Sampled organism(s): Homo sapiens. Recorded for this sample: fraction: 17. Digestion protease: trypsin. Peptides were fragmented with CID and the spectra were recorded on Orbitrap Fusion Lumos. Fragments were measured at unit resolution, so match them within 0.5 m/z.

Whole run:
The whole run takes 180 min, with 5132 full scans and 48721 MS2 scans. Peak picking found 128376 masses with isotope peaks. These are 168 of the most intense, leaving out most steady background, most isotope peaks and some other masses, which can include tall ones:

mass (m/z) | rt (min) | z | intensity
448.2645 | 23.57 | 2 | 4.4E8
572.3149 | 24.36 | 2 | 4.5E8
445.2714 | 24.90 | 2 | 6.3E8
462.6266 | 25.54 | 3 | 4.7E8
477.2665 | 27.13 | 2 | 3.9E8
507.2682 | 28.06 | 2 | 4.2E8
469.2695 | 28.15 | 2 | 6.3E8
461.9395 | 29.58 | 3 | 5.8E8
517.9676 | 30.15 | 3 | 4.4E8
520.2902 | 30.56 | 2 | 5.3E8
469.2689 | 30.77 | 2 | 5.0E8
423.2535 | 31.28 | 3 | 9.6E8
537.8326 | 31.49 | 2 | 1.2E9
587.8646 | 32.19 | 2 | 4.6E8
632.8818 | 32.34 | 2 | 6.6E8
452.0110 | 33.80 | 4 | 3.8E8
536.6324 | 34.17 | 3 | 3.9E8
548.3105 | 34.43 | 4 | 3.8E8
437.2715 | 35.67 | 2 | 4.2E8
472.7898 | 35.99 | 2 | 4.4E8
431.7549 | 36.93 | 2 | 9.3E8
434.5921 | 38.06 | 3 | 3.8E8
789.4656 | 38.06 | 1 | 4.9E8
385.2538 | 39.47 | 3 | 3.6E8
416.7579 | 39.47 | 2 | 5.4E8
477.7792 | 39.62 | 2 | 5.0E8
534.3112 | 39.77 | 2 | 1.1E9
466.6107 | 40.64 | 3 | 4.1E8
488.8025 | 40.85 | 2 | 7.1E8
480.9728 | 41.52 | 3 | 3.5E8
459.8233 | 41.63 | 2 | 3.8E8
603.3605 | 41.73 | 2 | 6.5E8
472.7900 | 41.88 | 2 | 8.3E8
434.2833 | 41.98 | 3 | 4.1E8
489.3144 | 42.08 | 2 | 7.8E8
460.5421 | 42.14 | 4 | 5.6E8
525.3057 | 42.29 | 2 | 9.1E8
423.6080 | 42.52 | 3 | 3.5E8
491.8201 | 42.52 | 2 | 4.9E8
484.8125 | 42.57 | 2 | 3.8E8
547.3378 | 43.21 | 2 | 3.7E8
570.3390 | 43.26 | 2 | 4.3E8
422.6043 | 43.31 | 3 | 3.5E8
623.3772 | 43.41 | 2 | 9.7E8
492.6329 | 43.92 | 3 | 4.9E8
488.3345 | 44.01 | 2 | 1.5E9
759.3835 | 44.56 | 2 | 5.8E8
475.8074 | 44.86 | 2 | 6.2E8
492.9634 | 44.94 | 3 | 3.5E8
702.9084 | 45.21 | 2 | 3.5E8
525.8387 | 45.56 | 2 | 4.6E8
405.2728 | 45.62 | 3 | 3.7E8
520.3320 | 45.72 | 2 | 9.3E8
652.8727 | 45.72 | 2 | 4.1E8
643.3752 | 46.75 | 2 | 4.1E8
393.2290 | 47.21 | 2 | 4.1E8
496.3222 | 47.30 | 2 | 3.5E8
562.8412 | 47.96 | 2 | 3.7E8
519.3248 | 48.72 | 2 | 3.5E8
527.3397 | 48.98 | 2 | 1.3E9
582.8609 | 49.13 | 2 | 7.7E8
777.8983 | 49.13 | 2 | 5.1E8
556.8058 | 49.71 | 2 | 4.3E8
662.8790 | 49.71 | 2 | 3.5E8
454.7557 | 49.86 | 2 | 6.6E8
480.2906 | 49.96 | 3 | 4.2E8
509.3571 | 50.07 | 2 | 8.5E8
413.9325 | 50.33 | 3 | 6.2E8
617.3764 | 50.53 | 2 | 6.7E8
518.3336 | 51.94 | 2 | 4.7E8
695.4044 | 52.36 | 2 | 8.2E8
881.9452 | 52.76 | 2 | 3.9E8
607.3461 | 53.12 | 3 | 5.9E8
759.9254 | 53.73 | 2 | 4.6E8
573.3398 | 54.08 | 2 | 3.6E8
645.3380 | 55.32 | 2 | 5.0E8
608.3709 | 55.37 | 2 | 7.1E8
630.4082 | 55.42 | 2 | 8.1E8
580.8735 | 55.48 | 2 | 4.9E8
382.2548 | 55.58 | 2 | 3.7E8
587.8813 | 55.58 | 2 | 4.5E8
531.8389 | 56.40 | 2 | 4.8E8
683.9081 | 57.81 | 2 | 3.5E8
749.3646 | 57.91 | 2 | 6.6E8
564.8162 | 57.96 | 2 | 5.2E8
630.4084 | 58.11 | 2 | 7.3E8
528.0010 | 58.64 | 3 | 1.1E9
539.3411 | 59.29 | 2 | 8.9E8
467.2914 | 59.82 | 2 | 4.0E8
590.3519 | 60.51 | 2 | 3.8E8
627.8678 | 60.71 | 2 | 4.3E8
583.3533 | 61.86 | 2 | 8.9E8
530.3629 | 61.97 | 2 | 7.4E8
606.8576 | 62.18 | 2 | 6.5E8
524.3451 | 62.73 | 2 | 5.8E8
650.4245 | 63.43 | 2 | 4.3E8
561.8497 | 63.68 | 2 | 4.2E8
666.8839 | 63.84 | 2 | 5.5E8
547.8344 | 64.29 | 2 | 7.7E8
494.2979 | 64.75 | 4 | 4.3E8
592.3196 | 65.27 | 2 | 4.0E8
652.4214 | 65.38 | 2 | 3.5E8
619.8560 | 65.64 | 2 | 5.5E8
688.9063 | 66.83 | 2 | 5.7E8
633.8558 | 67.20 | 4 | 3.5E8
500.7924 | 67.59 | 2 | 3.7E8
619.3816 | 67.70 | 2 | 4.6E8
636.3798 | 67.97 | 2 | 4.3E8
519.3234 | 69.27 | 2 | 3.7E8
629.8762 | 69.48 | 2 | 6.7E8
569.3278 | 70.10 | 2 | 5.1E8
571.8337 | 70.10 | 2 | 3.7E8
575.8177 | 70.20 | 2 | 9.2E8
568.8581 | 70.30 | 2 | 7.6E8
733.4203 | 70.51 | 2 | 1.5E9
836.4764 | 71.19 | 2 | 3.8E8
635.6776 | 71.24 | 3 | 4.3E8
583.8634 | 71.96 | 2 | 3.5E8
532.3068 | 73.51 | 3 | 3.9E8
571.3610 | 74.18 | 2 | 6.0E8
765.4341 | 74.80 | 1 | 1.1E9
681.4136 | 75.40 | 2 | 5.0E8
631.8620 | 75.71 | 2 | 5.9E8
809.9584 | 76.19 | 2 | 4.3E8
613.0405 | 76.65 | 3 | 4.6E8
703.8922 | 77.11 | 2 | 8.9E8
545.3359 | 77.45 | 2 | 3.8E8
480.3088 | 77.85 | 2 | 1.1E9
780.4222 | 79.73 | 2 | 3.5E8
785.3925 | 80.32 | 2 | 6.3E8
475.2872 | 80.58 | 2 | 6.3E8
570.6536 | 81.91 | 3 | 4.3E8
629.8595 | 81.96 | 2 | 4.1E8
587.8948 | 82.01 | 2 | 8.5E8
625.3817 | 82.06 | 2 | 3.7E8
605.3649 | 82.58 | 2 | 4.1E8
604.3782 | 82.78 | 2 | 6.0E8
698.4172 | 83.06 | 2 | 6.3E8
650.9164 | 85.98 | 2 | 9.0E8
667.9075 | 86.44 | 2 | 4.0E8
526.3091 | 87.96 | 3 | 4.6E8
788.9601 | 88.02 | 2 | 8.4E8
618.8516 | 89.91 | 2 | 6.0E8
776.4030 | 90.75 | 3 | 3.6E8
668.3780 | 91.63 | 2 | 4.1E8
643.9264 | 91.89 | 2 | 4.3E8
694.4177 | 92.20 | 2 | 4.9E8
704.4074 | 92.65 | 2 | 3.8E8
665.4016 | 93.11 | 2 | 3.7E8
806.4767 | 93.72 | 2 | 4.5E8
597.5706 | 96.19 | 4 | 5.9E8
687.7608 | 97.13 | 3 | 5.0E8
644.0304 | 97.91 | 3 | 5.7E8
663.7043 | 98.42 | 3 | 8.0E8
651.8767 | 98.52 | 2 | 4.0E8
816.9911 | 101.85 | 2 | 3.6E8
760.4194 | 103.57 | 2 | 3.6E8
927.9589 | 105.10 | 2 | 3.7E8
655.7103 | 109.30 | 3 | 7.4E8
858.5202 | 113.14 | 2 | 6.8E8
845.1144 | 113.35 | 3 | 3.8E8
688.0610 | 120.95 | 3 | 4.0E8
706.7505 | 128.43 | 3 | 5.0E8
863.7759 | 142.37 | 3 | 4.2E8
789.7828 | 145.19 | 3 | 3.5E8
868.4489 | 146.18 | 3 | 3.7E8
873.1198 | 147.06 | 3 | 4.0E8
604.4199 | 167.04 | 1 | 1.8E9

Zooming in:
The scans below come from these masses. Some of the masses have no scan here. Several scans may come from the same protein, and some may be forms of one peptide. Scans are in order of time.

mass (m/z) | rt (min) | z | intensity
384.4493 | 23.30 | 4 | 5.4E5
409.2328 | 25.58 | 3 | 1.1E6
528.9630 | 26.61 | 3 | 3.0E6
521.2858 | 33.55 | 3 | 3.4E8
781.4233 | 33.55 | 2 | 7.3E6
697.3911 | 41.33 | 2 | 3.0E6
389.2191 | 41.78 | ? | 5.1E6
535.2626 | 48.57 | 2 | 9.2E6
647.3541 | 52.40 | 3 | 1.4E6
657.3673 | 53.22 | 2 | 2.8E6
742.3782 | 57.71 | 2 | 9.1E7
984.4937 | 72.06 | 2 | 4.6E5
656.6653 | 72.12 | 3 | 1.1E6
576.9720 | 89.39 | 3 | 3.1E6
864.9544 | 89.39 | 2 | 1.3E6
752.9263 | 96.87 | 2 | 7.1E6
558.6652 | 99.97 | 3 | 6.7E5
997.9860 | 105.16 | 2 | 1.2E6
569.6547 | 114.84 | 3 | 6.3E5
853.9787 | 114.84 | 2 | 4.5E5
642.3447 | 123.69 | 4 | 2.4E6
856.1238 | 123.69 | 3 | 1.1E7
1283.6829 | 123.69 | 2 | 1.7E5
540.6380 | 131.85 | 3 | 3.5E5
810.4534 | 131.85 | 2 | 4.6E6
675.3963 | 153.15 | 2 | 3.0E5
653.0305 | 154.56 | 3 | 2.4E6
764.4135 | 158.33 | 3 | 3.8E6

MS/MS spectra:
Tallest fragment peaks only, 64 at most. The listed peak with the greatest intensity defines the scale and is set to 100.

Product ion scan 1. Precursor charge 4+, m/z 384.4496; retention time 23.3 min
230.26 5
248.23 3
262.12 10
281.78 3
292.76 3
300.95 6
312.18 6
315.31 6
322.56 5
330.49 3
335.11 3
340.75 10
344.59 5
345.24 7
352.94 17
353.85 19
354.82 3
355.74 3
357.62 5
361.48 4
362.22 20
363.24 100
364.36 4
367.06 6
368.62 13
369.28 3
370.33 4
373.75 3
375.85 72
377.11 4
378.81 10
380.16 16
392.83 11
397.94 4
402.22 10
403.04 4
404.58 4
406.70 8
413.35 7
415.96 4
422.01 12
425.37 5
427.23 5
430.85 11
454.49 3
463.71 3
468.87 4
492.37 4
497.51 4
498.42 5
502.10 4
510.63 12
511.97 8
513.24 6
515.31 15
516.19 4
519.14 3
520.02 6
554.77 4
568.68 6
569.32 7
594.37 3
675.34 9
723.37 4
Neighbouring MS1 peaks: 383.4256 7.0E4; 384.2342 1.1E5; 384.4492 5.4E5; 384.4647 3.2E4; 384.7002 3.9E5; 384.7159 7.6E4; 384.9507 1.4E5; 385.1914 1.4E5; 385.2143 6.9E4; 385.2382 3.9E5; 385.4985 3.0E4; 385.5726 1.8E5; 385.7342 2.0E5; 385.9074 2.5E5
Ions assigned:
m/z 262.12: y2
m/z 513.24: y4
m/z 723.37: y6
m/z 362.22: y6++
m/z 430.85: y7++
m/z 510.63: y8++
m/z 378.81: y9+++
m/z 345.24: b1
m/z 402.22: b2
m/z 515.31: b3
m/z 675.34: b4
m/z 406.70: b5++
m/z 511.97: b7++
m/z 380.16: p-H2O++++
m/z 403.04: b2 13C
m/z 516.19: b3 13C
Putative peptide: [TMT6plex]-N[Deamidated]GLC[Carbamidomethyl]HPLNHSR
Conf.: near certain, 98%
From: Ankyrin repeat and LEM domain-containing protein 2 (ANKLE2, Q86XL3)

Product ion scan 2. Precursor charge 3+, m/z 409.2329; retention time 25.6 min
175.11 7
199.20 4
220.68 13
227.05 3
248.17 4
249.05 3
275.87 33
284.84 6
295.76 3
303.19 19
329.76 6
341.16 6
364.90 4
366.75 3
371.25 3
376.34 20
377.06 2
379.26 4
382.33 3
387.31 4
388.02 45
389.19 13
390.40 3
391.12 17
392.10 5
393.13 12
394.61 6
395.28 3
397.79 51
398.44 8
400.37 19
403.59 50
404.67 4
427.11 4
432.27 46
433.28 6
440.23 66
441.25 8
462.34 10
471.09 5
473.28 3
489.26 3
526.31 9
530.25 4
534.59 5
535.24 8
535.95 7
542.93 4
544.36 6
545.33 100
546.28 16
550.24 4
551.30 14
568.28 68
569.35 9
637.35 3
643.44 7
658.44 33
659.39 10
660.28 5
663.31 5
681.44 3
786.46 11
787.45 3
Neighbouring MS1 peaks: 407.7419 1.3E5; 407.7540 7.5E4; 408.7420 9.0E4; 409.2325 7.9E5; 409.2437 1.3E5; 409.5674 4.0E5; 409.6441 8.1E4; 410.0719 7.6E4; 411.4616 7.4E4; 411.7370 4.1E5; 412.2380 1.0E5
Ions assigned:
m/z 175.11: y1
m/z 303.19: y2
m/z 440.23: y3
m/z 220.68: y3++
m/z 568.28: y4
m/z 284.84: y4++
m/z 681.44: y5
m/z 341.16: y5++
m/z 397.79: y6++
m/z 432.27: b2
m/z 545.33: b3
m/z 658.44: b4
m/z 329.76: b4++
m/z 786.46: b5
m/z 462.34: b6++
m/z 526.31: b7++
m/z 551.30: y4-NH3
m/z 403.59: p-H2O+++
m/z 433.28: b2 13C
m/z 441.25: y3 13C
m/z 546.28: b3 13C
m/z 569.35: y4 13C
m/z 659.39: b4 13C
m/z 787.45: b5 13C
Putative peptide: [TMT6plex]-SDLIQHQR
Conf.: near certain, 99%
From: Zinc finger protein 551 (ZNF551, Q7Z340) (or a close relative)

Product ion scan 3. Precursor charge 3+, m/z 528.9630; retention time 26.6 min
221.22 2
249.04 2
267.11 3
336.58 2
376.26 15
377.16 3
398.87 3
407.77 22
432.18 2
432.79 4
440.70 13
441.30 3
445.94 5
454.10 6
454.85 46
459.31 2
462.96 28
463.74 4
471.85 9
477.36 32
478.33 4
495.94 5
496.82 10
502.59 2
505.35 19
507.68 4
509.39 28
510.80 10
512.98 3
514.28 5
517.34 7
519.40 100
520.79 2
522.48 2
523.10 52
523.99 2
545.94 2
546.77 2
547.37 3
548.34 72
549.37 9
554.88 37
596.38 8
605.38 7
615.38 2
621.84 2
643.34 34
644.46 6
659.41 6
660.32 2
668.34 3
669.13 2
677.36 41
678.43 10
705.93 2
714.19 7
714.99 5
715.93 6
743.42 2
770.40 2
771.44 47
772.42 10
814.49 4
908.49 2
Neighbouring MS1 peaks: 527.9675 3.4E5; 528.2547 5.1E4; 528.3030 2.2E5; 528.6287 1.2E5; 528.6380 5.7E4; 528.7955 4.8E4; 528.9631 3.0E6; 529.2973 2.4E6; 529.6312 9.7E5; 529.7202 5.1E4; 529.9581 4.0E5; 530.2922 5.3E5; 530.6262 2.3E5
Ions assigned:
m/z 376.26: y1
m/z 477.36: y2
m/z 548.34: y3
m/z 677.36: y4
m/z 814.49: y5
m/z 407.77: y5++
m/z 471.85: y6++
m/z 514.28: b3
m/z 643.34: b4
m/z 771.44: b5
m/z 908.49: b6
m/z 454.85: b6++
m/z 519.40: b7++
m/z 554.88: b8++
m/z 605.38: b9++
m/z 459.31: y2-H2O
m/z 659.41: y4-H2O
m/z 462.96: y6-H2O++
m/z 596.38: b9-H2O++
m/z 523.10: p-H2O+++
m/z 478.33: y2 13C
m/z 549.37: y3 13C
m/z 644.46: b4 13C
m/z 678.43: y4 13C
m/z 772.42: b5 13C
Putative peptide: [TMT6plex]-LNGEQHEATK[TMT6plex]
Conf.: near certain, 99%
From: Tetratricopeptide repeat protein 21B (TTC21B, Q7Z4L5)

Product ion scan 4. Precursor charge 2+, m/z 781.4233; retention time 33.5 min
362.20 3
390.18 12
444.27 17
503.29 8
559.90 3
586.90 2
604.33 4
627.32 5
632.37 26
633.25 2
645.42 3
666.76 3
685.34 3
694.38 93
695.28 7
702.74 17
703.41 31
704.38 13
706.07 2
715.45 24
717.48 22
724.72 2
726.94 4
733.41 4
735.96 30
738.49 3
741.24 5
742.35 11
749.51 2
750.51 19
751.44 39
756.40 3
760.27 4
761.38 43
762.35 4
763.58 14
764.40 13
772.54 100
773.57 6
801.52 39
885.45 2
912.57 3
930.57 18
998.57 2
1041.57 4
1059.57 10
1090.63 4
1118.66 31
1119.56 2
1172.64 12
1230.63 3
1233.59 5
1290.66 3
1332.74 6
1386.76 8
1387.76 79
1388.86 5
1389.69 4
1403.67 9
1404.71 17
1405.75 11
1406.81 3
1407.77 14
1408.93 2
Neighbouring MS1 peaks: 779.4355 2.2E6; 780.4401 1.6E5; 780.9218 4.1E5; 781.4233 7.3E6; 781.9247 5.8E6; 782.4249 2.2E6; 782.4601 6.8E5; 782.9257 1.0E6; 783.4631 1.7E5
Ions assigned:
m/z 444.27: y4
m/z 801.52: y5
m/z 930.57: y6
m/z 1059.57: y7
m/z 1172.64: y8
m/z 390.18: b1
m/z 503.29: b2
m/z 632.37: b3
m/z 761.38: b4
m/z 1118.66: b5
m/z 1387.76: b8
m/z 694.38: b8++
m/z 912.57: y6-H2O
m/z 1041.57: y7-H2O
m/z 362.20: a1
m/z 604.33: a3
m/z 733.41: a4
m/z 1090.63: a5
m/z 772.54: p-H2O++
m/z 633.25: b3 13C
m/z 762.35: b4 13C
m/z 1119.56: b5 13C
m/z 1388.86: b8 13C
Putative peptide: [TMT6plex]-C[Carbamidomethyl]LEEK[TMT6plex]PGDR
Conf.: near certain, 99%
From: Large ribosomal subunit protein uL2 (RPL8, P62917)

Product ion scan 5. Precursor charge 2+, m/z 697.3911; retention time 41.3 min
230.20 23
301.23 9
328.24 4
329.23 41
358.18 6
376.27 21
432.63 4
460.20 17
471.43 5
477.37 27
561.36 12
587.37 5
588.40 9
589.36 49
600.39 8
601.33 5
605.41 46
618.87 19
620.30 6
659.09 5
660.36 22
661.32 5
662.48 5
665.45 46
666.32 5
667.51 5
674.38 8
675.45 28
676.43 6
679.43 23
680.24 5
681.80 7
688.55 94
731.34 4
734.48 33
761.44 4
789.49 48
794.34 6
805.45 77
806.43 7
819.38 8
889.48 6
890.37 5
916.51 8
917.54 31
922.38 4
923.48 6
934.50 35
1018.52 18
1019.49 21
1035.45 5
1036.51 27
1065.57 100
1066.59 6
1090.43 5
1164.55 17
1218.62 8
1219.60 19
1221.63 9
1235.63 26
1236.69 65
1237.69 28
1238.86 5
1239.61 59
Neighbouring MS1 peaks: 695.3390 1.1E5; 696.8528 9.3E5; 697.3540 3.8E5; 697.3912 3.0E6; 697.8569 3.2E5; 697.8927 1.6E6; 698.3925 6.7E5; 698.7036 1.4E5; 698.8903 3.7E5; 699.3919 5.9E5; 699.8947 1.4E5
Ions assigned:
m/z 376.27: y1
m/z 477.37: y2
m/z 605.41: y3
m/z 734.48: y4
m/z 805.45: y5
m/z 934.50: y6
m/z 1065.57: y7
m/z 329.23: b1
m/z 460.20: b2
m/z 589.36: b3
m/z 660.36: b4
m/z 789.49: b5
m/z 917.54: b6
m/z 1018.52: b7
m/z 587.37: y3-H2O
m/z 588.40: y3-NH3
m/z 916.51: y6-H2O
m/z 301.23: a1
m/z 561.36: a3
m/z 761.44: a5
m/z 889.48: a6
m/z 688.55: p-H2O++
m/z 661.32: b4 13C
m/z 806.43: y5 13C
m/z 1066.59: y7 13C
Putative peptide: [TMT6plex]-VMEAEQTK[TMT6plex]
Conf.: near certain, 99%
From: SH3 domain-binding protein 5 (SH3BP5, O60239)

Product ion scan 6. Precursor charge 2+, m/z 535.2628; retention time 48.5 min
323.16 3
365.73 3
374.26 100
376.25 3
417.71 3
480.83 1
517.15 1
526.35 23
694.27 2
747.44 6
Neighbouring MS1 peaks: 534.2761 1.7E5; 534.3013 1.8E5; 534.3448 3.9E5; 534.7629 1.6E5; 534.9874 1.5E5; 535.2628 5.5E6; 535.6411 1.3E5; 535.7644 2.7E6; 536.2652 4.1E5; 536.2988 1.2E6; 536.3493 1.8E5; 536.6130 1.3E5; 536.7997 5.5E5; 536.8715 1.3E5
Ions assigned: none
Putative peptide: no confident match

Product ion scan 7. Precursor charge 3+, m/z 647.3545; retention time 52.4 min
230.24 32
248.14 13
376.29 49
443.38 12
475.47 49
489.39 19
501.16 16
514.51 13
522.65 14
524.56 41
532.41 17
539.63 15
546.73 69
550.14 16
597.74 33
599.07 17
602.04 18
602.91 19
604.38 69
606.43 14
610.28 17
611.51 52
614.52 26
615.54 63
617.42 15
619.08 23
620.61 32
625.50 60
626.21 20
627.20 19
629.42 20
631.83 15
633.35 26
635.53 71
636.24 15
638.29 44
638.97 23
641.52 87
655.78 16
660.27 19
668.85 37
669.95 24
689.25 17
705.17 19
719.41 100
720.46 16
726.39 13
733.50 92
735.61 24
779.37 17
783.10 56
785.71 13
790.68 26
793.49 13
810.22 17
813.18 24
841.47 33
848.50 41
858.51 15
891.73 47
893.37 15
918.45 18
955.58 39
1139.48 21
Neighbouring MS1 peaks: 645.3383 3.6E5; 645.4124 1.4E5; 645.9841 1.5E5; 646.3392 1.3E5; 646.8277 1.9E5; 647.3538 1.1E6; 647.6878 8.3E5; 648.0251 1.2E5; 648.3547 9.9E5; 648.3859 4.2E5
Ions assigned:
m/z 376.29: y1
m/z 475.47: y2
m/z 604.38: y3
m/z 719.41: y4
m/z 848.50: y5
m/z 735.61: y10++
m/z 841.47: b5
m/z 955.58: b6
m/z 546.73: b7++
m/z 611.51: b8++
m/z 668.85: b9++
m/z 733.50: b10++
m/z 783.10: b11++
m/z 726.39: y10-H2O++
m/z 443.38: a2
m/z 641.52: p-H2O+++
m/z 720.46: y4 13C
Putative peptide: [TMT6plex]-LQLQENHEDEVK[TMT6plex]
Conf.: near certain, 99%
From: Centrosomal protein of 290 kDa (CEP290, O15078)

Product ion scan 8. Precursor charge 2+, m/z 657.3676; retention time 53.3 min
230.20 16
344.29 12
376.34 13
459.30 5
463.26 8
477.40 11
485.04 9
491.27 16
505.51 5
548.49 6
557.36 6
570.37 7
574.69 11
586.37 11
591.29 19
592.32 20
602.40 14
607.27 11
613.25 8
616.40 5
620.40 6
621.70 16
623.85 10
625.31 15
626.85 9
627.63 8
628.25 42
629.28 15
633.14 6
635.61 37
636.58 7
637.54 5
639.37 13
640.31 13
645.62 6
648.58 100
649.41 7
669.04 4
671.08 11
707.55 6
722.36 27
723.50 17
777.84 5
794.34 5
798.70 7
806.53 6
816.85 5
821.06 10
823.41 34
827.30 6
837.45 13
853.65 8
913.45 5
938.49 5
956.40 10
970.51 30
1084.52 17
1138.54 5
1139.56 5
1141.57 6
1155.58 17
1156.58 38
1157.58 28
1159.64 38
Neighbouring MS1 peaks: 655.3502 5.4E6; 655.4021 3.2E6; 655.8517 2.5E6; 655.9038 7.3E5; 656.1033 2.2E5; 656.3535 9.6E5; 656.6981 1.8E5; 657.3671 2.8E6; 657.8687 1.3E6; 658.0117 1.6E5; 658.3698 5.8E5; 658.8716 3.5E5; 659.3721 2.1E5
Ions assigned:
m/z 376.34: y1
m/z 477.40: y2
m/z 591.29: y3
m/z 722.36: y4
m/z 823.41: y5
m/z 970.51: y6
m/z 344.29: b1
m/z 491.27: b2
m/z 592.32: b3
m/z 837.45: b5
m/z 938.49: b6
m/z 459.30: y2-H2O
m/z 806.53: y5-NH3
m/z 463.26: a2
m/z 648.58: p-H2O++
m/z 723.50: y4 13C
Putative peptide: [TMT6plex]-NFTMNTK[TMT6plex]
Conf.: near certain, 99%
From: Flap endonuclease GEN homolog 1 (GEN1, Q17RS7)

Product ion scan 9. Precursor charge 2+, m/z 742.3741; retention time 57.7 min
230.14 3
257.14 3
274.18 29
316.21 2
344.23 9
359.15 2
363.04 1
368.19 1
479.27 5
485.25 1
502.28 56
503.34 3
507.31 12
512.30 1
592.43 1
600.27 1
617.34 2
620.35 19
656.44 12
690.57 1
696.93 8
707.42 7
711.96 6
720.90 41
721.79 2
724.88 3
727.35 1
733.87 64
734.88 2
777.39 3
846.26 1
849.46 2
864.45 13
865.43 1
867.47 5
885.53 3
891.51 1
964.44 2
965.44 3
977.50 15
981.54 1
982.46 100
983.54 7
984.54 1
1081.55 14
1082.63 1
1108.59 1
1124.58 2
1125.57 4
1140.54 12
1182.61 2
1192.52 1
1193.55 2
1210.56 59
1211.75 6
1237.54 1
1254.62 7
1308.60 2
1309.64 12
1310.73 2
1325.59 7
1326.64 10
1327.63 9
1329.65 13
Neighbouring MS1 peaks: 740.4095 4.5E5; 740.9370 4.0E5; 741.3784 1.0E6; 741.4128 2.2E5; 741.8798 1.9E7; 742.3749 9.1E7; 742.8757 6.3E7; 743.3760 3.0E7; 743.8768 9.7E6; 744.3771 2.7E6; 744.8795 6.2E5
Ions assigned:
m/z 274.18: y2
m/z 502.28: y4
m/z 617.34: y5
m/z 777.39: y6
m/z 864.45: y7
m/z 977.50: y8
m/z 1140.54: y9
m/z 344.23: b1
m/z 507.31: b2
m/z 620.35: b3
m/z 707.42: b4
m/z 867.47: b5
m/z 982.46: b6
m/z 1081.55: b7
m/z 1210.56: b8
m/z 1309.64: b9
m/z 257.14: y2-NH3
m/z 849.46: b5-H2O
m/z 964.44: b6-H2O
m/z 965.44: b6-NH3
m/z 1192.52: b8-H2O
m/z 1193.55: b8-NH3
m/z 316.21: a1
m/z 479.27: a2
m/z 1182.61: a8
m/z 503.34: y4 13C
m/z 865.43: y7 13C
m/z 983.54: b6 13C
m/z 1082.63: b7 13C
m/z 1211.75: b8 13C
m/z 1310.73: b9 13C
Putative peptide: [TMT6plex]-NYLSC[Carbamidomethyl]DVEVR
Conf.: near certain, 99%
From: Glycerol-3-phosphate dehydrogenase, mitochondrial (GPD2, P43304)

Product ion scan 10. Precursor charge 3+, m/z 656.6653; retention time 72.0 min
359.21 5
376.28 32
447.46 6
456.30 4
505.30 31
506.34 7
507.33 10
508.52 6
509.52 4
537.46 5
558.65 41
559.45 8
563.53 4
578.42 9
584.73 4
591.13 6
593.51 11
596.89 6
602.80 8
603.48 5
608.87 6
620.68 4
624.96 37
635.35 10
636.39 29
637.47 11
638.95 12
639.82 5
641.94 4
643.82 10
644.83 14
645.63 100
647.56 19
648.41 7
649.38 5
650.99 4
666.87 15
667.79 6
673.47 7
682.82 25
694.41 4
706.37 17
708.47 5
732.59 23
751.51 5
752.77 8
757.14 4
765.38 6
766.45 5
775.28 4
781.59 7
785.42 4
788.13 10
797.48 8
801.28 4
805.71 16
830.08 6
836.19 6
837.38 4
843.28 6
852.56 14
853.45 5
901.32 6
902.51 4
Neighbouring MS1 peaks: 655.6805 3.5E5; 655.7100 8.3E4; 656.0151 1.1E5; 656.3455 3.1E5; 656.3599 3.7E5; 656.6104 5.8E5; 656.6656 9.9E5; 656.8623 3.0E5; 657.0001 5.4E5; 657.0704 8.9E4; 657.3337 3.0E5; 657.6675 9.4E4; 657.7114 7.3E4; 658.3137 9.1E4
Ions assigned:
m/z 376.28: y1
m/z 505.30: y2
m/z 636.39: y3
m/z 765.38: y4
m/z 852.56: y5
m/z 558.65: b8++
m/z 666.87: b10++
m/z 732.59: b11++
m/z 593.51: b9-H2O++
m/z 788.13: b12-H2O++
m/z 506.34: y2 13C
m/z 637.47: y3 13C
m/z 853.45: y5 13C
Putative peptide: [TMT6plex]-NTLPDMNTSEMEK[TMT6plex]
Conf.: near certain, 99%
From: TBC1 domain family member 4 (TBC1D4, O60343)

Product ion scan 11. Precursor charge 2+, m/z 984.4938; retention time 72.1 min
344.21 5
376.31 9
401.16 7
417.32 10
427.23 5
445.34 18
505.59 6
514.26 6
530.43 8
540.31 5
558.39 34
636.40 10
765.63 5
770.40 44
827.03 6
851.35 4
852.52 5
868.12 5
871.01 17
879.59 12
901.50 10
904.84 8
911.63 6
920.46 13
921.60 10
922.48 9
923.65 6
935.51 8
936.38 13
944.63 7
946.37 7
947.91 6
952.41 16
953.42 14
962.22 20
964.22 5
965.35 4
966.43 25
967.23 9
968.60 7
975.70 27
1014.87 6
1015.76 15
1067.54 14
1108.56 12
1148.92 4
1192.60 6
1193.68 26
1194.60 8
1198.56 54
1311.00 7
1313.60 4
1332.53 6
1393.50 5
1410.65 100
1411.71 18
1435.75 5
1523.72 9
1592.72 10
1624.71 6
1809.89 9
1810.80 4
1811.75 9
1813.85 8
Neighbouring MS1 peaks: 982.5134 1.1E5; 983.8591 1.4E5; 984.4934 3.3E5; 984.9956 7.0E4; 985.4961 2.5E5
Same neutral mass as scan 10, at another charge and at about the same time. Shared peaks include scan 10's y1, y3 and y5.
Ions assigned:
m/z 376.31: y1
m/z 636.40: y3
m/z 852.52: y5
m/z 1067.54: y7
m/z 1198.56: y8
m/z 1313.60: y9
m/z 1410.65: y10
m/z 1523.72: y11
m/z 1624.71: y12
m/z 344.21: b1
m/z 445.34: b2
m/z 558.39: b3
m/z 770.40: b5
m/z 901.50: b6
m/z 1332.53: b10
m/z 1592.72: b12
m/z 935.51: y6-H2O
m/z 936.38: y6-NH3
m/z 427.23: b2-H2O
m/z 540.31: b3-H2O
m/z 417.32: a2
m/z 530.43: a3
m/z 1435.75: a11
m/z 975.70: p-H2O++
m/z 1411.71: y10 13C
Putative peptide: [TMT6plex]-NTLPDMNTSEMEK[TMT6plex]
Conf.: near certain, 99%
From: TBC1 domain family member 4 (TBC1D4, O60343)

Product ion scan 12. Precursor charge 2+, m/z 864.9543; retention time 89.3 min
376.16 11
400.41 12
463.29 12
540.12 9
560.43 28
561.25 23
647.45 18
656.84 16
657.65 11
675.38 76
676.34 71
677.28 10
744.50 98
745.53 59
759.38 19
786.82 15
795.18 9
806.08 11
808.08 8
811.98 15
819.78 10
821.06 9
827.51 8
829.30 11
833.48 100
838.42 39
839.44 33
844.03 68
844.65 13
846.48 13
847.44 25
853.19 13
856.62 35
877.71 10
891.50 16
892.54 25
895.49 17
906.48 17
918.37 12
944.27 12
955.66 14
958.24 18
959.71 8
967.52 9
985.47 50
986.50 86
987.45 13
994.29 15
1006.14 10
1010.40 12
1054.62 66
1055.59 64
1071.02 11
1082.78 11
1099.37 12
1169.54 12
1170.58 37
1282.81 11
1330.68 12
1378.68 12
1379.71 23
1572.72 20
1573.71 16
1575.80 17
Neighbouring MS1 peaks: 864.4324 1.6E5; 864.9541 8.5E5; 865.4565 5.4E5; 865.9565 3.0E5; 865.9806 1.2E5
Ions assigned:
m/z 463.29: y2
m/z 647.45: y4
m/z 744.50: y5
m/z 891.50: y6
m/z 1054.62: y7
m/z 400.41: b2
m/z 675.38: b4
m/z 838.42: b5
m/z 985.47: b6
m/z 967.52: b6-H2O
m/z 560.43: y3 or b3
m/z 1169.54: b8 or y8
m/z 745.53: y5 13C
Putative peptide: [TMT6plex]-GIC[Carbamidomethyl]DYFPSPSK[TMT6plex]
Conf.: near certain, 99%
From: Ankyrin repeat and LEM domain-containing protein 2 (ANKLE2, Q86XL3)

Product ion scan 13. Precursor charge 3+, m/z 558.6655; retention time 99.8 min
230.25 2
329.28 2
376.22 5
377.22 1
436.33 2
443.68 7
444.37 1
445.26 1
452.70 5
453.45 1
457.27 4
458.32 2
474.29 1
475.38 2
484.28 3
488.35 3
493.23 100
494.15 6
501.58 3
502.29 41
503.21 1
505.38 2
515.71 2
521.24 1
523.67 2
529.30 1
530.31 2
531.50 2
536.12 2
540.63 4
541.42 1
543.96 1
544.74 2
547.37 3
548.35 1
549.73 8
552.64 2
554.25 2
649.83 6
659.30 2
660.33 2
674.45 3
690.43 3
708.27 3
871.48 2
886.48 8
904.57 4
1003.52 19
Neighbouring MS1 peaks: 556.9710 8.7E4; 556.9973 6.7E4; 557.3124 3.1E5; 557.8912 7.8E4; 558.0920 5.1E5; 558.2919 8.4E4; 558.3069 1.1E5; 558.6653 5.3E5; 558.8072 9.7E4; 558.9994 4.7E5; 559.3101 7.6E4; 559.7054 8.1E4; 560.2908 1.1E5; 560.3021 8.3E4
Ions assigned:
m/z 376.22: y1
m/z 505.38: y2
m/z 690.43: y4
m/z 523.67: y7++
m/z 436.33: b6++
m/z 493.23: b7++
m/z 649.83: b10++
m/z 488.35: y2-NH3
m/z 377.22: y1 13C
Putative peptide: [TMT6plex]-ASLQELLGQEK[TMT6plex]
Conf.: very likely, 90%
From: Histone-lysine N-methyltransferase, H3 lysine-79 specific (DOT1L, Q8TEK3)

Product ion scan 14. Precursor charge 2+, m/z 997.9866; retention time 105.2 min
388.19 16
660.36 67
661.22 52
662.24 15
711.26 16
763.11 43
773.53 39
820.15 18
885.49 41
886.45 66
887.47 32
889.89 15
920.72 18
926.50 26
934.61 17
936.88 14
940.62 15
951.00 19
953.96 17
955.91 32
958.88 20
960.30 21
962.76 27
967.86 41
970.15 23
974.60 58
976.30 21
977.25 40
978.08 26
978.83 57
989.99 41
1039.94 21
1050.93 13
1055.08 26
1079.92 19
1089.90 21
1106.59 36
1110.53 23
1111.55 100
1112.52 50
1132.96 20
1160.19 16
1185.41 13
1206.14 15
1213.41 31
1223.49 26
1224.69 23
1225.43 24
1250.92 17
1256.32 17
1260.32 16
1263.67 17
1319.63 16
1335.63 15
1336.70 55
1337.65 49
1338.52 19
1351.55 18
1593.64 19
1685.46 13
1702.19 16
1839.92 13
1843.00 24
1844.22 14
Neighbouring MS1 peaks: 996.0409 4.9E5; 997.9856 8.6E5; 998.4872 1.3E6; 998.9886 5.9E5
Ions assigned:
m/z 885.49: y7
m/z 1335.63: y11
m/z 660.36: b4
m/z 1110.53: b8
m/z 1223.49: b9
m/z 1336.70: b10
m/z 388.19: a2
m/z 1224.69: b9 13C
m/z 1337.65: b10 13C
Putative peptide: [TMT6plex]-GEEDTFSDLIWSNPR
Conf.: very likely, 90%
From: Ankyrin repeat and LEM domain-containing protein 2 (ANKLE2, Q86XL3)

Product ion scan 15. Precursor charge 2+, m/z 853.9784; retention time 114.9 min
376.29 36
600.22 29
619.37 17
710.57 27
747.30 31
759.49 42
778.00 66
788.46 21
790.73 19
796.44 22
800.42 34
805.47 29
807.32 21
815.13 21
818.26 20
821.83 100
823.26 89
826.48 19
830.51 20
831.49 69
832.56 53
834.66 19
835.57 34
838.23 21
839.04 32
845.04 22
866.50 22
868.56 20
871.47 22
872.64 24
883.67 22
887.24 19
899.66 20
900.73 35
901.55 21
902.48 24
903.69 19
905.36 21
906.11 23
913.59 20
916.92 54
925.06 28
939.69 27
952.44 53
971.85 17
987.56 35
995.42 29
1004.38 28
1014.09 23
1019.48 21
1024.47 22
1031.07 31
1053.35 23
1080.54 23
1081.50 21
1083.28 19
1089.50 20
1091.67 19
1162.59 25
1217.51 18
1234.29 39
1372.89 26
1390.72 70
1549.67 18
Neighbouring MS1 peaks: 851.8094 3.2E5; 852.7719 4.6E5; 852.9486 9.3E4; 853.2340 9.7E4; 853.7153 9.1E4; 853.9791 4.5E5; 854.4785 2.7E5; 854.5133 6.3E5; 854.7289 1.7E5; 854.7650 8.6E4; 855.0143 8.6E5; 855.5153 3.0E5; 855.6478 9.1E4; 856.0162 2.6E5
Ions assigned:
m/z 376.29: y1
m/z 619.37: y3
m/z 805.47: y4
m/z 952.44: y5
m/z 1390.72: y9
m/z 902.48: b6
m/z 1217.51: b8
m/z 788.46: y4-NH3
m/z 845.04: p-H2O++
Putative peptide: [TMT6plex]-SPVIEFWENK[TMT6plex]
Conf.: very likely, 90%
From: Sodium- and chloride-dependent creatine transporter 1 (SLC6A8, P48029)

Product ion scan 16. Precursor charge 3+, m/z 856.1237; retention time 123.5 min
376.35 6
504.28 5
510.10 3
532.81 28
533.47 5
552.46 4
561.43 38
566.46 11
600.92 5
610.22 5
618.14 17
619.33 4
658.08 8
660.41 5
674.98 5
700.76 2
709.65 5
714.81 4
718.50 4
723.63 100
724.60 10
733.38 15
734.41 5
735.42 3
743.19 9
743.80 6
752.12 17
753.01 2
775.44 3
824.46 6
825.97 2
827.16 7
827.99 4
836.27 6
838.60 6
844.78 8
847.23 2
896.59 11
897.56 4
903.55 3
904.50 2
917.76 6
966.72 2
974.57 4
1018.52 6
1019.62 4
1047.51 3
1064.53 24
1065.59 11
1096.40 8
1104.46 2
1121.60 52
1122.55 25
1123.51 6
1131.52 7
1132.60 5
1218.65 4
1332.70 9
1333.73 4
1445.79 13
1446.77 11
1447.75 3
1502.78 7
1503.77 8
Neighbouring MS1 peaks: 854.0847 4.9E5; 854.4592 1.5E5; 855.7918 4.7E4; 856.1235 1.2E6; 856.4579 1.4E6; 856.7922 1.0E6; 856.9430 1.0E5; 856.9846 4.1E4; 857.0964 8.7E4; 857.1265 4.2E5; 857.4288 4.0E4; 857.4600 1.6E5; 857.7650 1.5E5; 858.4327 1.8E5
Ions assigned:
m/z 376.35: y1
m/z 504.28: y2
m/z 733.38: y4
m/z 1064.53: y7
m/z 532.81: y7++
m/z 1121.60: y8
m/z 561.43: y8++
m/z 618.14: y9++
m/z 674.98: y10++
m/z 718.50: y11++
m/z 660.41: b4
m/z 775.44: b5
m/z 903.55: b6
m/z 1018.52: b7
m/z 1131.52: b8
m/z 566.46: b8++
m/z 1218.65: b9
m/z 1332.70: b10
m/z 1445.79: b11
m/z 723.63: b11++
m/z 1502.78: b12
m/z 752.12: b12++
m/z 1047.51: y7-NH3
m/z 600.92: b9-H2O++
m/z 658.08: b10-H2O++
m/z 896.59: y14++ or y5
m/z 734.41: y4 13C
m/z 1019.62: b7 13C
m/z 1065.59: y7 13C
m/z 1122.55: y8 13C
m/z 1132.60: b8 13C
m/z 1333.73: b10 13C
m/z 1446.77: b11 13C
m/z 1503.77: b12 13C
Putative peptide: [TMT6plex]-FGLLDQDLSNIGPAYDNQK[TMT6plex]
Conf.: near certain, 99%
From: Set1/Ash2 histone methyltransferase complex subunit ASH2 (ASH2L, Q9UBL3)

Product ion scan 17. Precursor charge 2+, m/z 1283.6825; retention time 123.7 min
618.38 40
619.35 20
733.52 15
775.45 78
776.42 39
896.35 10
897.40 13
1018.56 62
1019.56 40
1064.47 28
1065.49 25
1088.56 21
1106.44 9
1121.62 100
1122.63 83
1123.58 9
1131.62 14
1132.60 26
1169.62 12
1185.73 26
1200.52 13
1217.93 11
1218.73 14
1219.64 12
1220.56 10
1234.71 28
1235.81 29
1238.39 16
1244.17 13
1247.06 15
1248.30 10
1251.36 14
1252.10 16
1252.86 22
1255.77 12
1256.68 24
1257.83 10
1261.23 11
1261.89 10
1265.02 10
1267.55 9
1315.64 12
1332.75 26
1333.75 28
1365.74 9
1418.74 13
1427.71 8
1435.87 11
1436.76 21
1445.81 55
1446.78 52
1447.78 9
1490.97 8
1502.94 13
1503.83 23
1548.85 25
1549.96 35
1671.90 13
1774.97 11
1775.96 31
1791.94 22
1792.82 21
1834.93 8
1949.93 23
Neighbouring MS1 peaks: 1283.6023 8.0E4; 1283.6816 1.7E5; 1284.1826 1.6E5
The same neutral mass as scan 16, at another charge and at about the same time. Recurring here: scan 16's b8, b9, b10, b11, b12, y4, y7 and y8.
Ions assigned:
m/z 618.38: y3
m/z 733.52: y4
m/z 1064.47: y7
m/z 1121.62: y8
m/z 1234.71: y9
m/z 1435.87: y11
m/z 1548.85: y12
m/z 1791.94: y14
m/z 775.45: b5
m/z 1018.56: b7
m/z 1131.62: b8
m/z 1218.73: b9
m/z 1332.75: b10
m/z 1445.81: b11
m/z 1502.94: b12
m/z 1418.74: y11-NH3
m/z 1315.64: b10-NH3
m/z 1427.71: b11-H2O
m/z 896.35: y5 or y14++
m/z 619.35: y3 13C
m/z 776.42: b5 13C
m/z 1019.56: b7 13C
m/z 1122.63: y8 13C
m/z 1219.64: b9 13C
m/z 1446.78: b11 13C
m/z 1792.82: y14 13C
Putative peptide: [TMT6plex]-FGLLDQDLSNIGPAYDNQK[TMT6plex]
Conf.: near certain, 99%
From: Set1/Ash2 histone methyltransferase complex subunit ASH2 (ASH2L, Q9UBL3)

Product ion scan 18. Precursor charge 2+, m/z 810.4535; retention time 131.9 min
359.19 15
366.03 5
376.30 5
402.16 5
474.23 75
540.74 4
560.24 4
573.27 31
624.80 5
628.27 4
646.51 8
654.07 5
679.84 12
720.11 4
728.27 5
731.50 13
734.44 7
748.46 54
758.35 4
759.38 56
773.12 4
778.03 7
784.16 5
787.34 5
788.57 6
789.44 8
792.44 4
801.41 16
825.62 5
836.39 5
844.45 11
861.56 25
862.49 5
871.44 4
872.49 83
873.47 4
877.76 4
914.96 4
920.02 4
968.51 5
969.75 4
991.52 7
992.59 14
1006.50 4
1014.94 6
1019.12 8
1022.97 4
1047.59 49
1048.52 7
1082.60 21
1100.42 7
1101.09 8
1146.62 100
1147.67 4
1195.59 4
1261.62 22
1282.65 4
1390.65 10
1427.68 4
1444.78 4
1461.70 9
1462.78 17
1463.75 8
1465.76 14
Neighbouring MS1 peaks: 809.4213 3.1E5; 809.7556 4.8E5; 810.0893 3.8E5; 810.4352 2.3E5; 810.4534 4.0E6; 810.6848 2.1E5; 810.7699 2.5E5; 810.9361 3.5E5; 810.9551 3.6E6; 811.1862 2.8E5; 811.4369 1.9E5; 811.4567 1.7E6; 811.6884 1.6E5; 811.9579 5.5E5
Ions assigned:
m/z 748.46: y6
m/z 861.56: y7
m/z 1047.59: y8
m/z 1146.62: y9
m/z 1261.62: y10
m/z 359.19: b1
m/z 474.23: b2
m/z 573.27: b3
m/z 759.38: b4
m/z 872.49: b5
m/z 1082.60: b7
m/z 1195.59: b8
m/z 1282.65: b9
m/z 1427.68: b10-H2O
m/z 731.50: a4 or y6-NH3
m/z 844.45: y7-NH3 or a5
m/z 801.41: p-H2O++
m/z 862.49: y7 13C
m/z 873.47: b5 13C
m/z 1048.52: y8 13C
m/z 1147.67: y9 13C
Putative peptide: [TMT6plex]-EDVWLPLISYR
Conf.: near certain, 99%
From: Cohesin subunit SA-1 (STAG1, Q8WVM7)

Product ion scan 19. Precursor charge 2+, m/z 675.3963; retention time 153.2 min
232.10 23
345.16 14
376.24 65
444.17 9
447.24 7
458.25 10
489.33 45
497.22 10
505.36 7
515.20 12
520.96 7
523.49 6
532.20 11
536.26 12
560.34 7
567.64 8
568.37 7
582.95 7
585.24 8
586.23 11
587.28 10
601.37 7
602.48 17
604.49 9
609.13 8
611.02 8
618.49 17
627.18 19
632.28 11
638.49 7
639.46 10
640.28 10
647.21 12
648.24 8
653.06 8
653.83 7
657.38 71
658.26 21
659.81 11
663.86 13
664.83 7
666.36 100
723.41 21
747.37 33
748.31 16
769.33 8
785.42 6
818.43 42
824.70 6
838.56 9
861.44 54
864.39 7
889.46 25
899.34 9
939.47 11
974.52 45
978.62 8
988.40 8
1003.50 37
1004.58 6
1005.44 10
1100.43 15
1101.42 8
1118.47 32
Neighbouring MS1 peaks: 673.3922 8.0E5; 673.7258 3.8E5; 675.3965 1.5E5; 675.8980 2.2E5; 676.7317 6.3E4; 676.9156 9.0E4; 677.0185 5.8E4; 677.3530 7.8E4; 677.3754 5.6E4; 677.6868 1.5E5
Ions assigned:
m/z 376.24: y1
m/z 489.33: y2
m/z 1005.44: y8
m/z 345.16: b1
m/z 560.34: b4
m/z 974.52: b8
m/z 861.44: y6 or b7
m/z 666.36: p-H2O++
Putative peptide: [TMT6plex]-DSGAMLGLK[TMT6plex]
Conf.: toss-up, 55%
Competing matches: [TMT6plex]-DSGAMGLLK[TMT6plex] - long shot, 35%
The order of two neighbouring residues is in doubt.
From: Regulating synaptic membrane exocytosis protein 2 (RIMS2, Q9UQ26), if the peptide is right

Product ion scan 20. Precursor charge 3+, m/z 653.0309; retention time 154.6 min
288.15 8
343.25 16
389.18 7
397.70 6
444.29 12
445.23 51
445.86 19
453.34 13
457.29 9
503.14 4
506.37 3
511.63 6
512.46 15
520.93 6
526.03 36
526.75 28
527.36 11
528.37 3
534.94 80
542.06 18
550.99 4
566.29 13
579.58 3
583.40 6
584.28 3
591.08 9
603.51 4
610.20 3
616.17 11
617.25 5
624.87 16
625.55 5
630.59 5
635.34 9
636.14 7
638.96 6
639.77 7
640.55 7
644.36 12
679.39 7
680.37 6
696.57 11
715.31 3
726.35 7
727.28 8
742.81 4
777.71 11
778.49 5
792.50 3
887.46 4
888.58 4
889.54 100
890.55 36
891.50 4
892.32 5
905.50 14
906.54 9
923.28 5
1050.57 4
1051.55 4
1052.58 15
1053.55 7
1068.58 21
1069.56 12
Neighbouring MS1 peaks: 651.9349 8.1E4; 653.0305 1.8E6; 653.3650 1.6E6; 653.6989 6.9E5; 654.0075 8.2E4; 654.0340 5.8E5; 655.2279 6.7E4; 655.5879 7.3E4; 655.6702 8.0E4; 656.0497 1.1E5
Ions assigned:
m/z 288.15: y2
m/z 566.29: y4
m/z 679.39: y5
m/z 792.50: y6
m/z 889.54: y7
m/z 445.23: y7++
m/z 1052.58: y8
m/z 526.75: y8++
m/z 591.08: y9++
m/z 343.25: b1
m/z 905.50: b5
m/z 453.34: b5++
m/z 1068.58: b6
m/z 534.94: b6++
m/z 583.40: b7++
m/z 696.57: b9++
m/z 887.46: b5-H2O
m/z 1050.57: b6-H2O
m/z 1051.55: b6-NH3
m/z 526.03: b6-H2O++
m/z 890.55: y7 13C
m/z 906.54: b5 13C
m/z 1053.55: y8 13C
m/z 1069.56: b6 13C
Putative peptide: [TMT6plex]-IPW[Trp->Kynurenin]FQYPIIYDIR
Conf.: likely, 80%
Competing matches: another sequence or form - long shot, 20%
From: Prohibitin-2 (PHB2, Q99623), if the peptide is right

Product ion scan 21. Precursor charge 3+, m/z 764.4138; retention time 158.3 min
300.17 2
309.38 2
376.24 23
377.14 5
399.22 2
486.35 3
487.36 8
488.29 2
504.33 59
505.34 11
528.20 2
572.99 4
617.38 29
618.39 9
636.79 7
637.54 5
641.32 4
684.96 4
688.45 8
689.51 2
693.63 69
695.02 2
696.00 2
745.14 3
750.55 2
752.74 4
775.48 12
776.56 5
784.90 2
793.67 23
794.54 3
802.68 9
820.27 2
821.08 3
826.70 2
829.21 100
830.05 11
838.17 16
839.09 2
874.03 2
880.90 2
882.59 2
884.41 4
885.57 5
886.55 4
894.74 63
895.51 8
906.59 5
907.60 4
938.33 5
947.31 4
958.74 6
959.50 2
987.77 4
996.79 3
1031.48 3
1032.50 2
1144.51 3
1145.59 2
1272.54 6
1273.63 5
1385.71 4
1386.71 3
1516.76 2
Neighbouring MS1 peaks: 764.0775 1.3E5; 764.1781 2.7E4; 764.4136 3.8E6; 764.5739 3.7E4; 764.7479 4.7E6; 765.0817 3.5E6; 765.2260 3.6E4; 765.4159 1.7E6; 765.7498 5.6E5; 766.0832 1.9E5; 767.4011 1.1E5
Ions assigned:
m/z 376.24: y1
m/z 504.33: y2
m/z 617.38: y3
m/z 309.38: y3++
m/z 688.45: y4
m/z 775.48: y5
m/z 906.59: y6
m/z 300.17: b3
m/z 399.22: b4
m/z 528.20: b5
m/z 641.32: b6
m/z 884.41: b8
m/z 1031.48: b9
m/z 1144.51: b10
m/z 572.99: b10++
m/z 1272.54: b11
m/z 636.79: b11++
m/z 1385.71: b12
m/z 693.63: b12++
m/z 1516.76: b13
m/z 802.68: b14++
m/z 838.17: b15++
m/z 894.74: b16++
m/z 486.35: y2-H2O
m/z 487.36: y2-NH3
m/z 793.67: b14-H2O++
m/z 829.21: b15-H2O++
m/z 885.57: b16-H2O++
m/z 377.14: y1 13C
m/z 488.29: y2-NH3 13C
m/z 505.34: y2 13C
m/z 618.39: y3 13C
m/z 689.51: y4 13C
m/z 776.56: y5 13C
m/z 1032.50: b9 13C
m/z 1145.59: b10 13C
m/z 1273.63: b11 13C
m/z 1386.71: b12 13C
Putative peptide: NGQVELNEFLQLMSAIQK[TMT6plex]
Conf.: near certain, 99%
From: Glycerol-3-phosphate dehydrogenase, mitochondrial (GPD2, P43304)

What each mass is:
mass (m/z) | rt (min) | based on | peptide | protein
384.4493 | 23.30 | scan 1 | [TMT6plex]-N[Deamidated]GLC[Carbamidomethyl]HPLNHSR | ANKLE2
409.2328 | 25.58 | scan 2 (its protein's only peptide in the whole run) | [TMT6plex]-SDLIQHQR | ZNF551 (or a close relative) (rests on one peptide)
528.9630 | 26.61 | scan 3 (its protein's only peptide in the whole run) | [TMT6plex]-LNGEQHEATK[TMT6plex] | TTC21B (rests on one peptide)
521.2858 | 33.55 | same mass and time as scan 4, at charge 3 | [TMT6plex]-C[Carbamidomethyl]LEEK[TMT6plex]PGDR | RPL8
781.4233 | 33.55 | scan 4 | [TMT6plex]-C[Carbamidomethyl]LEEK[TMT6plex]PGDR | RPL8
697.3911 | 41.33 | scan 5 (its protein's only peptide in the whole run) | [TMT6plex]-VMEAEQTK[TMT6plex] | SH3BP5 (rests on one peptide)
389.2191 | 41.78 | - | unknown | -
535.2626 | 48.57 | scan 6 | unknown | -
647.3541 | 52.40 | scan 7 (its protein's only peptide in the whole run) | [TMT6plex]-LQLQENHEDEVK[TMT6plex] | CEP290 (rests on one peptide)
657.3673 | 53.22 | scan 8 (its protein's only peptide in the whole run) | [TMT6plex]-NFTMNTK[TMT6plex] | GEN1 (rests on one peptide)
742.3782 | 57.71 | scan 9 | [TMT6plex]-NYLSC[Carbamidomethyl]DVEVR | GPD2
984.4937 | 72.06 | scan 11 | [TMT6plex]-NTLPDMNTSEMEK[TMT6plex] | TBC1D4
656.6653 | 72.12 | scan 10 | [TMT6plex]-NTLPDMNTSEMEK[TMT6plex] | TBC1D4
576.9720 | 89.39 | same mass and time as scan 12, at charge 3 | [TMT6plex]-GIC[Carbamidomethyl]DYFPSPSK[TMT6plex] | ANKLE2
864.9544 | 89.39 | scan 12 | [TMT6plex]-GIC[Carbamidomethyl]DYFPSPSK[TMT6plex] | ANKLE2
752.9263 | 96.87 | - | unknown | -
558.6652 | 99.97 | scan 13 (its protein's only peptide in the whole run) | [TMT6plex]-ASLQELLGQEK[TMT6plex] | DOT1L (rests on one peptide)
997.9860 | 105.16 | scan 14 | [TMT6plex]-GEEDTFSDLIWSNPR | ANKLE2
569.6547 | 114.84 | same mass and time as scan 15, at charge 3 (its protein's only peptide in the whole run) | [TMT6plex]-SPVIEFWENK[TMT6plex] | SLC6A8 (rests on one peptide)
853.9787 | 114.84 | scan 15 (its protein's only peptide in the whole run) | [TMT6plex]-SPVIEFWENK[TMT6plex] | SLC6A8 (rests on one peptide)
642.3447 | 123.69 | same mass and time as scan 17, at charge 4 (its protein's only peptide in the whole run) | [TMT6plex]-FGLLDQDLSNIGPAYDNQK[TMT6plex] | ASH2L (rests on one peptide)
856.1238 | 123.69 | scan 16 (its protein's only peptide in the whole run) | [TMT6plex]-FGLLDQDLSNIGPAYDNQK[TMT6plex] | ASH2L (rests on one peptide)
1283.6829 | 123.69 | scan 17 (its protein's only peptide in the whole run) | [TMT6plex]-FGLLDQDLSNIGPAYDNQK[TMT6plex] | ASH2L (rests on one peptide)
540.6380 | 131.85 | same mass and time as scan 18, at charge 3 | [TMT6plex]-EDVWLPLISYR | STAG1
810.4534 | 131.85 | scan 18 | [TMT6plex]-EDVWLPLISYR | STAG1
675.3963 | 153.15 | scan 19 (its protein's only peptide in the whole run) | [TMT6plex]-DSGAMLGLK[TMT6plex] (uncertain) | RIMS2, if the peptide is right (rests on one peptide)
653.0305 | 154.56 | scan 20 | [TMT6plex]-IPW[Trp->Kynurenin]FQYPIIYDIR (uncertain) | PHB2, if the peptide is right
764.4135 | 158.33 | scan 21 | NGQVELNEFLQLMSAIQK[TMT6plex] | GPD2

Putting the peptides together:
- Scans 1, 12 and 14: 3 peptides of Ankyrin repeat and LEM domain-containing protein 2 (ANKLE2, Q86XL3). These scans cover residues 252-262, 320-334 and 699-709 of its 938 residues.
- Scans 9 and 21: 2 peptides of Glycerol-3-phosphate dehydrogenase, mitochondrial (GPD2, P43304). These scans cover residues 381-390 and 676-693 of its 727 residues.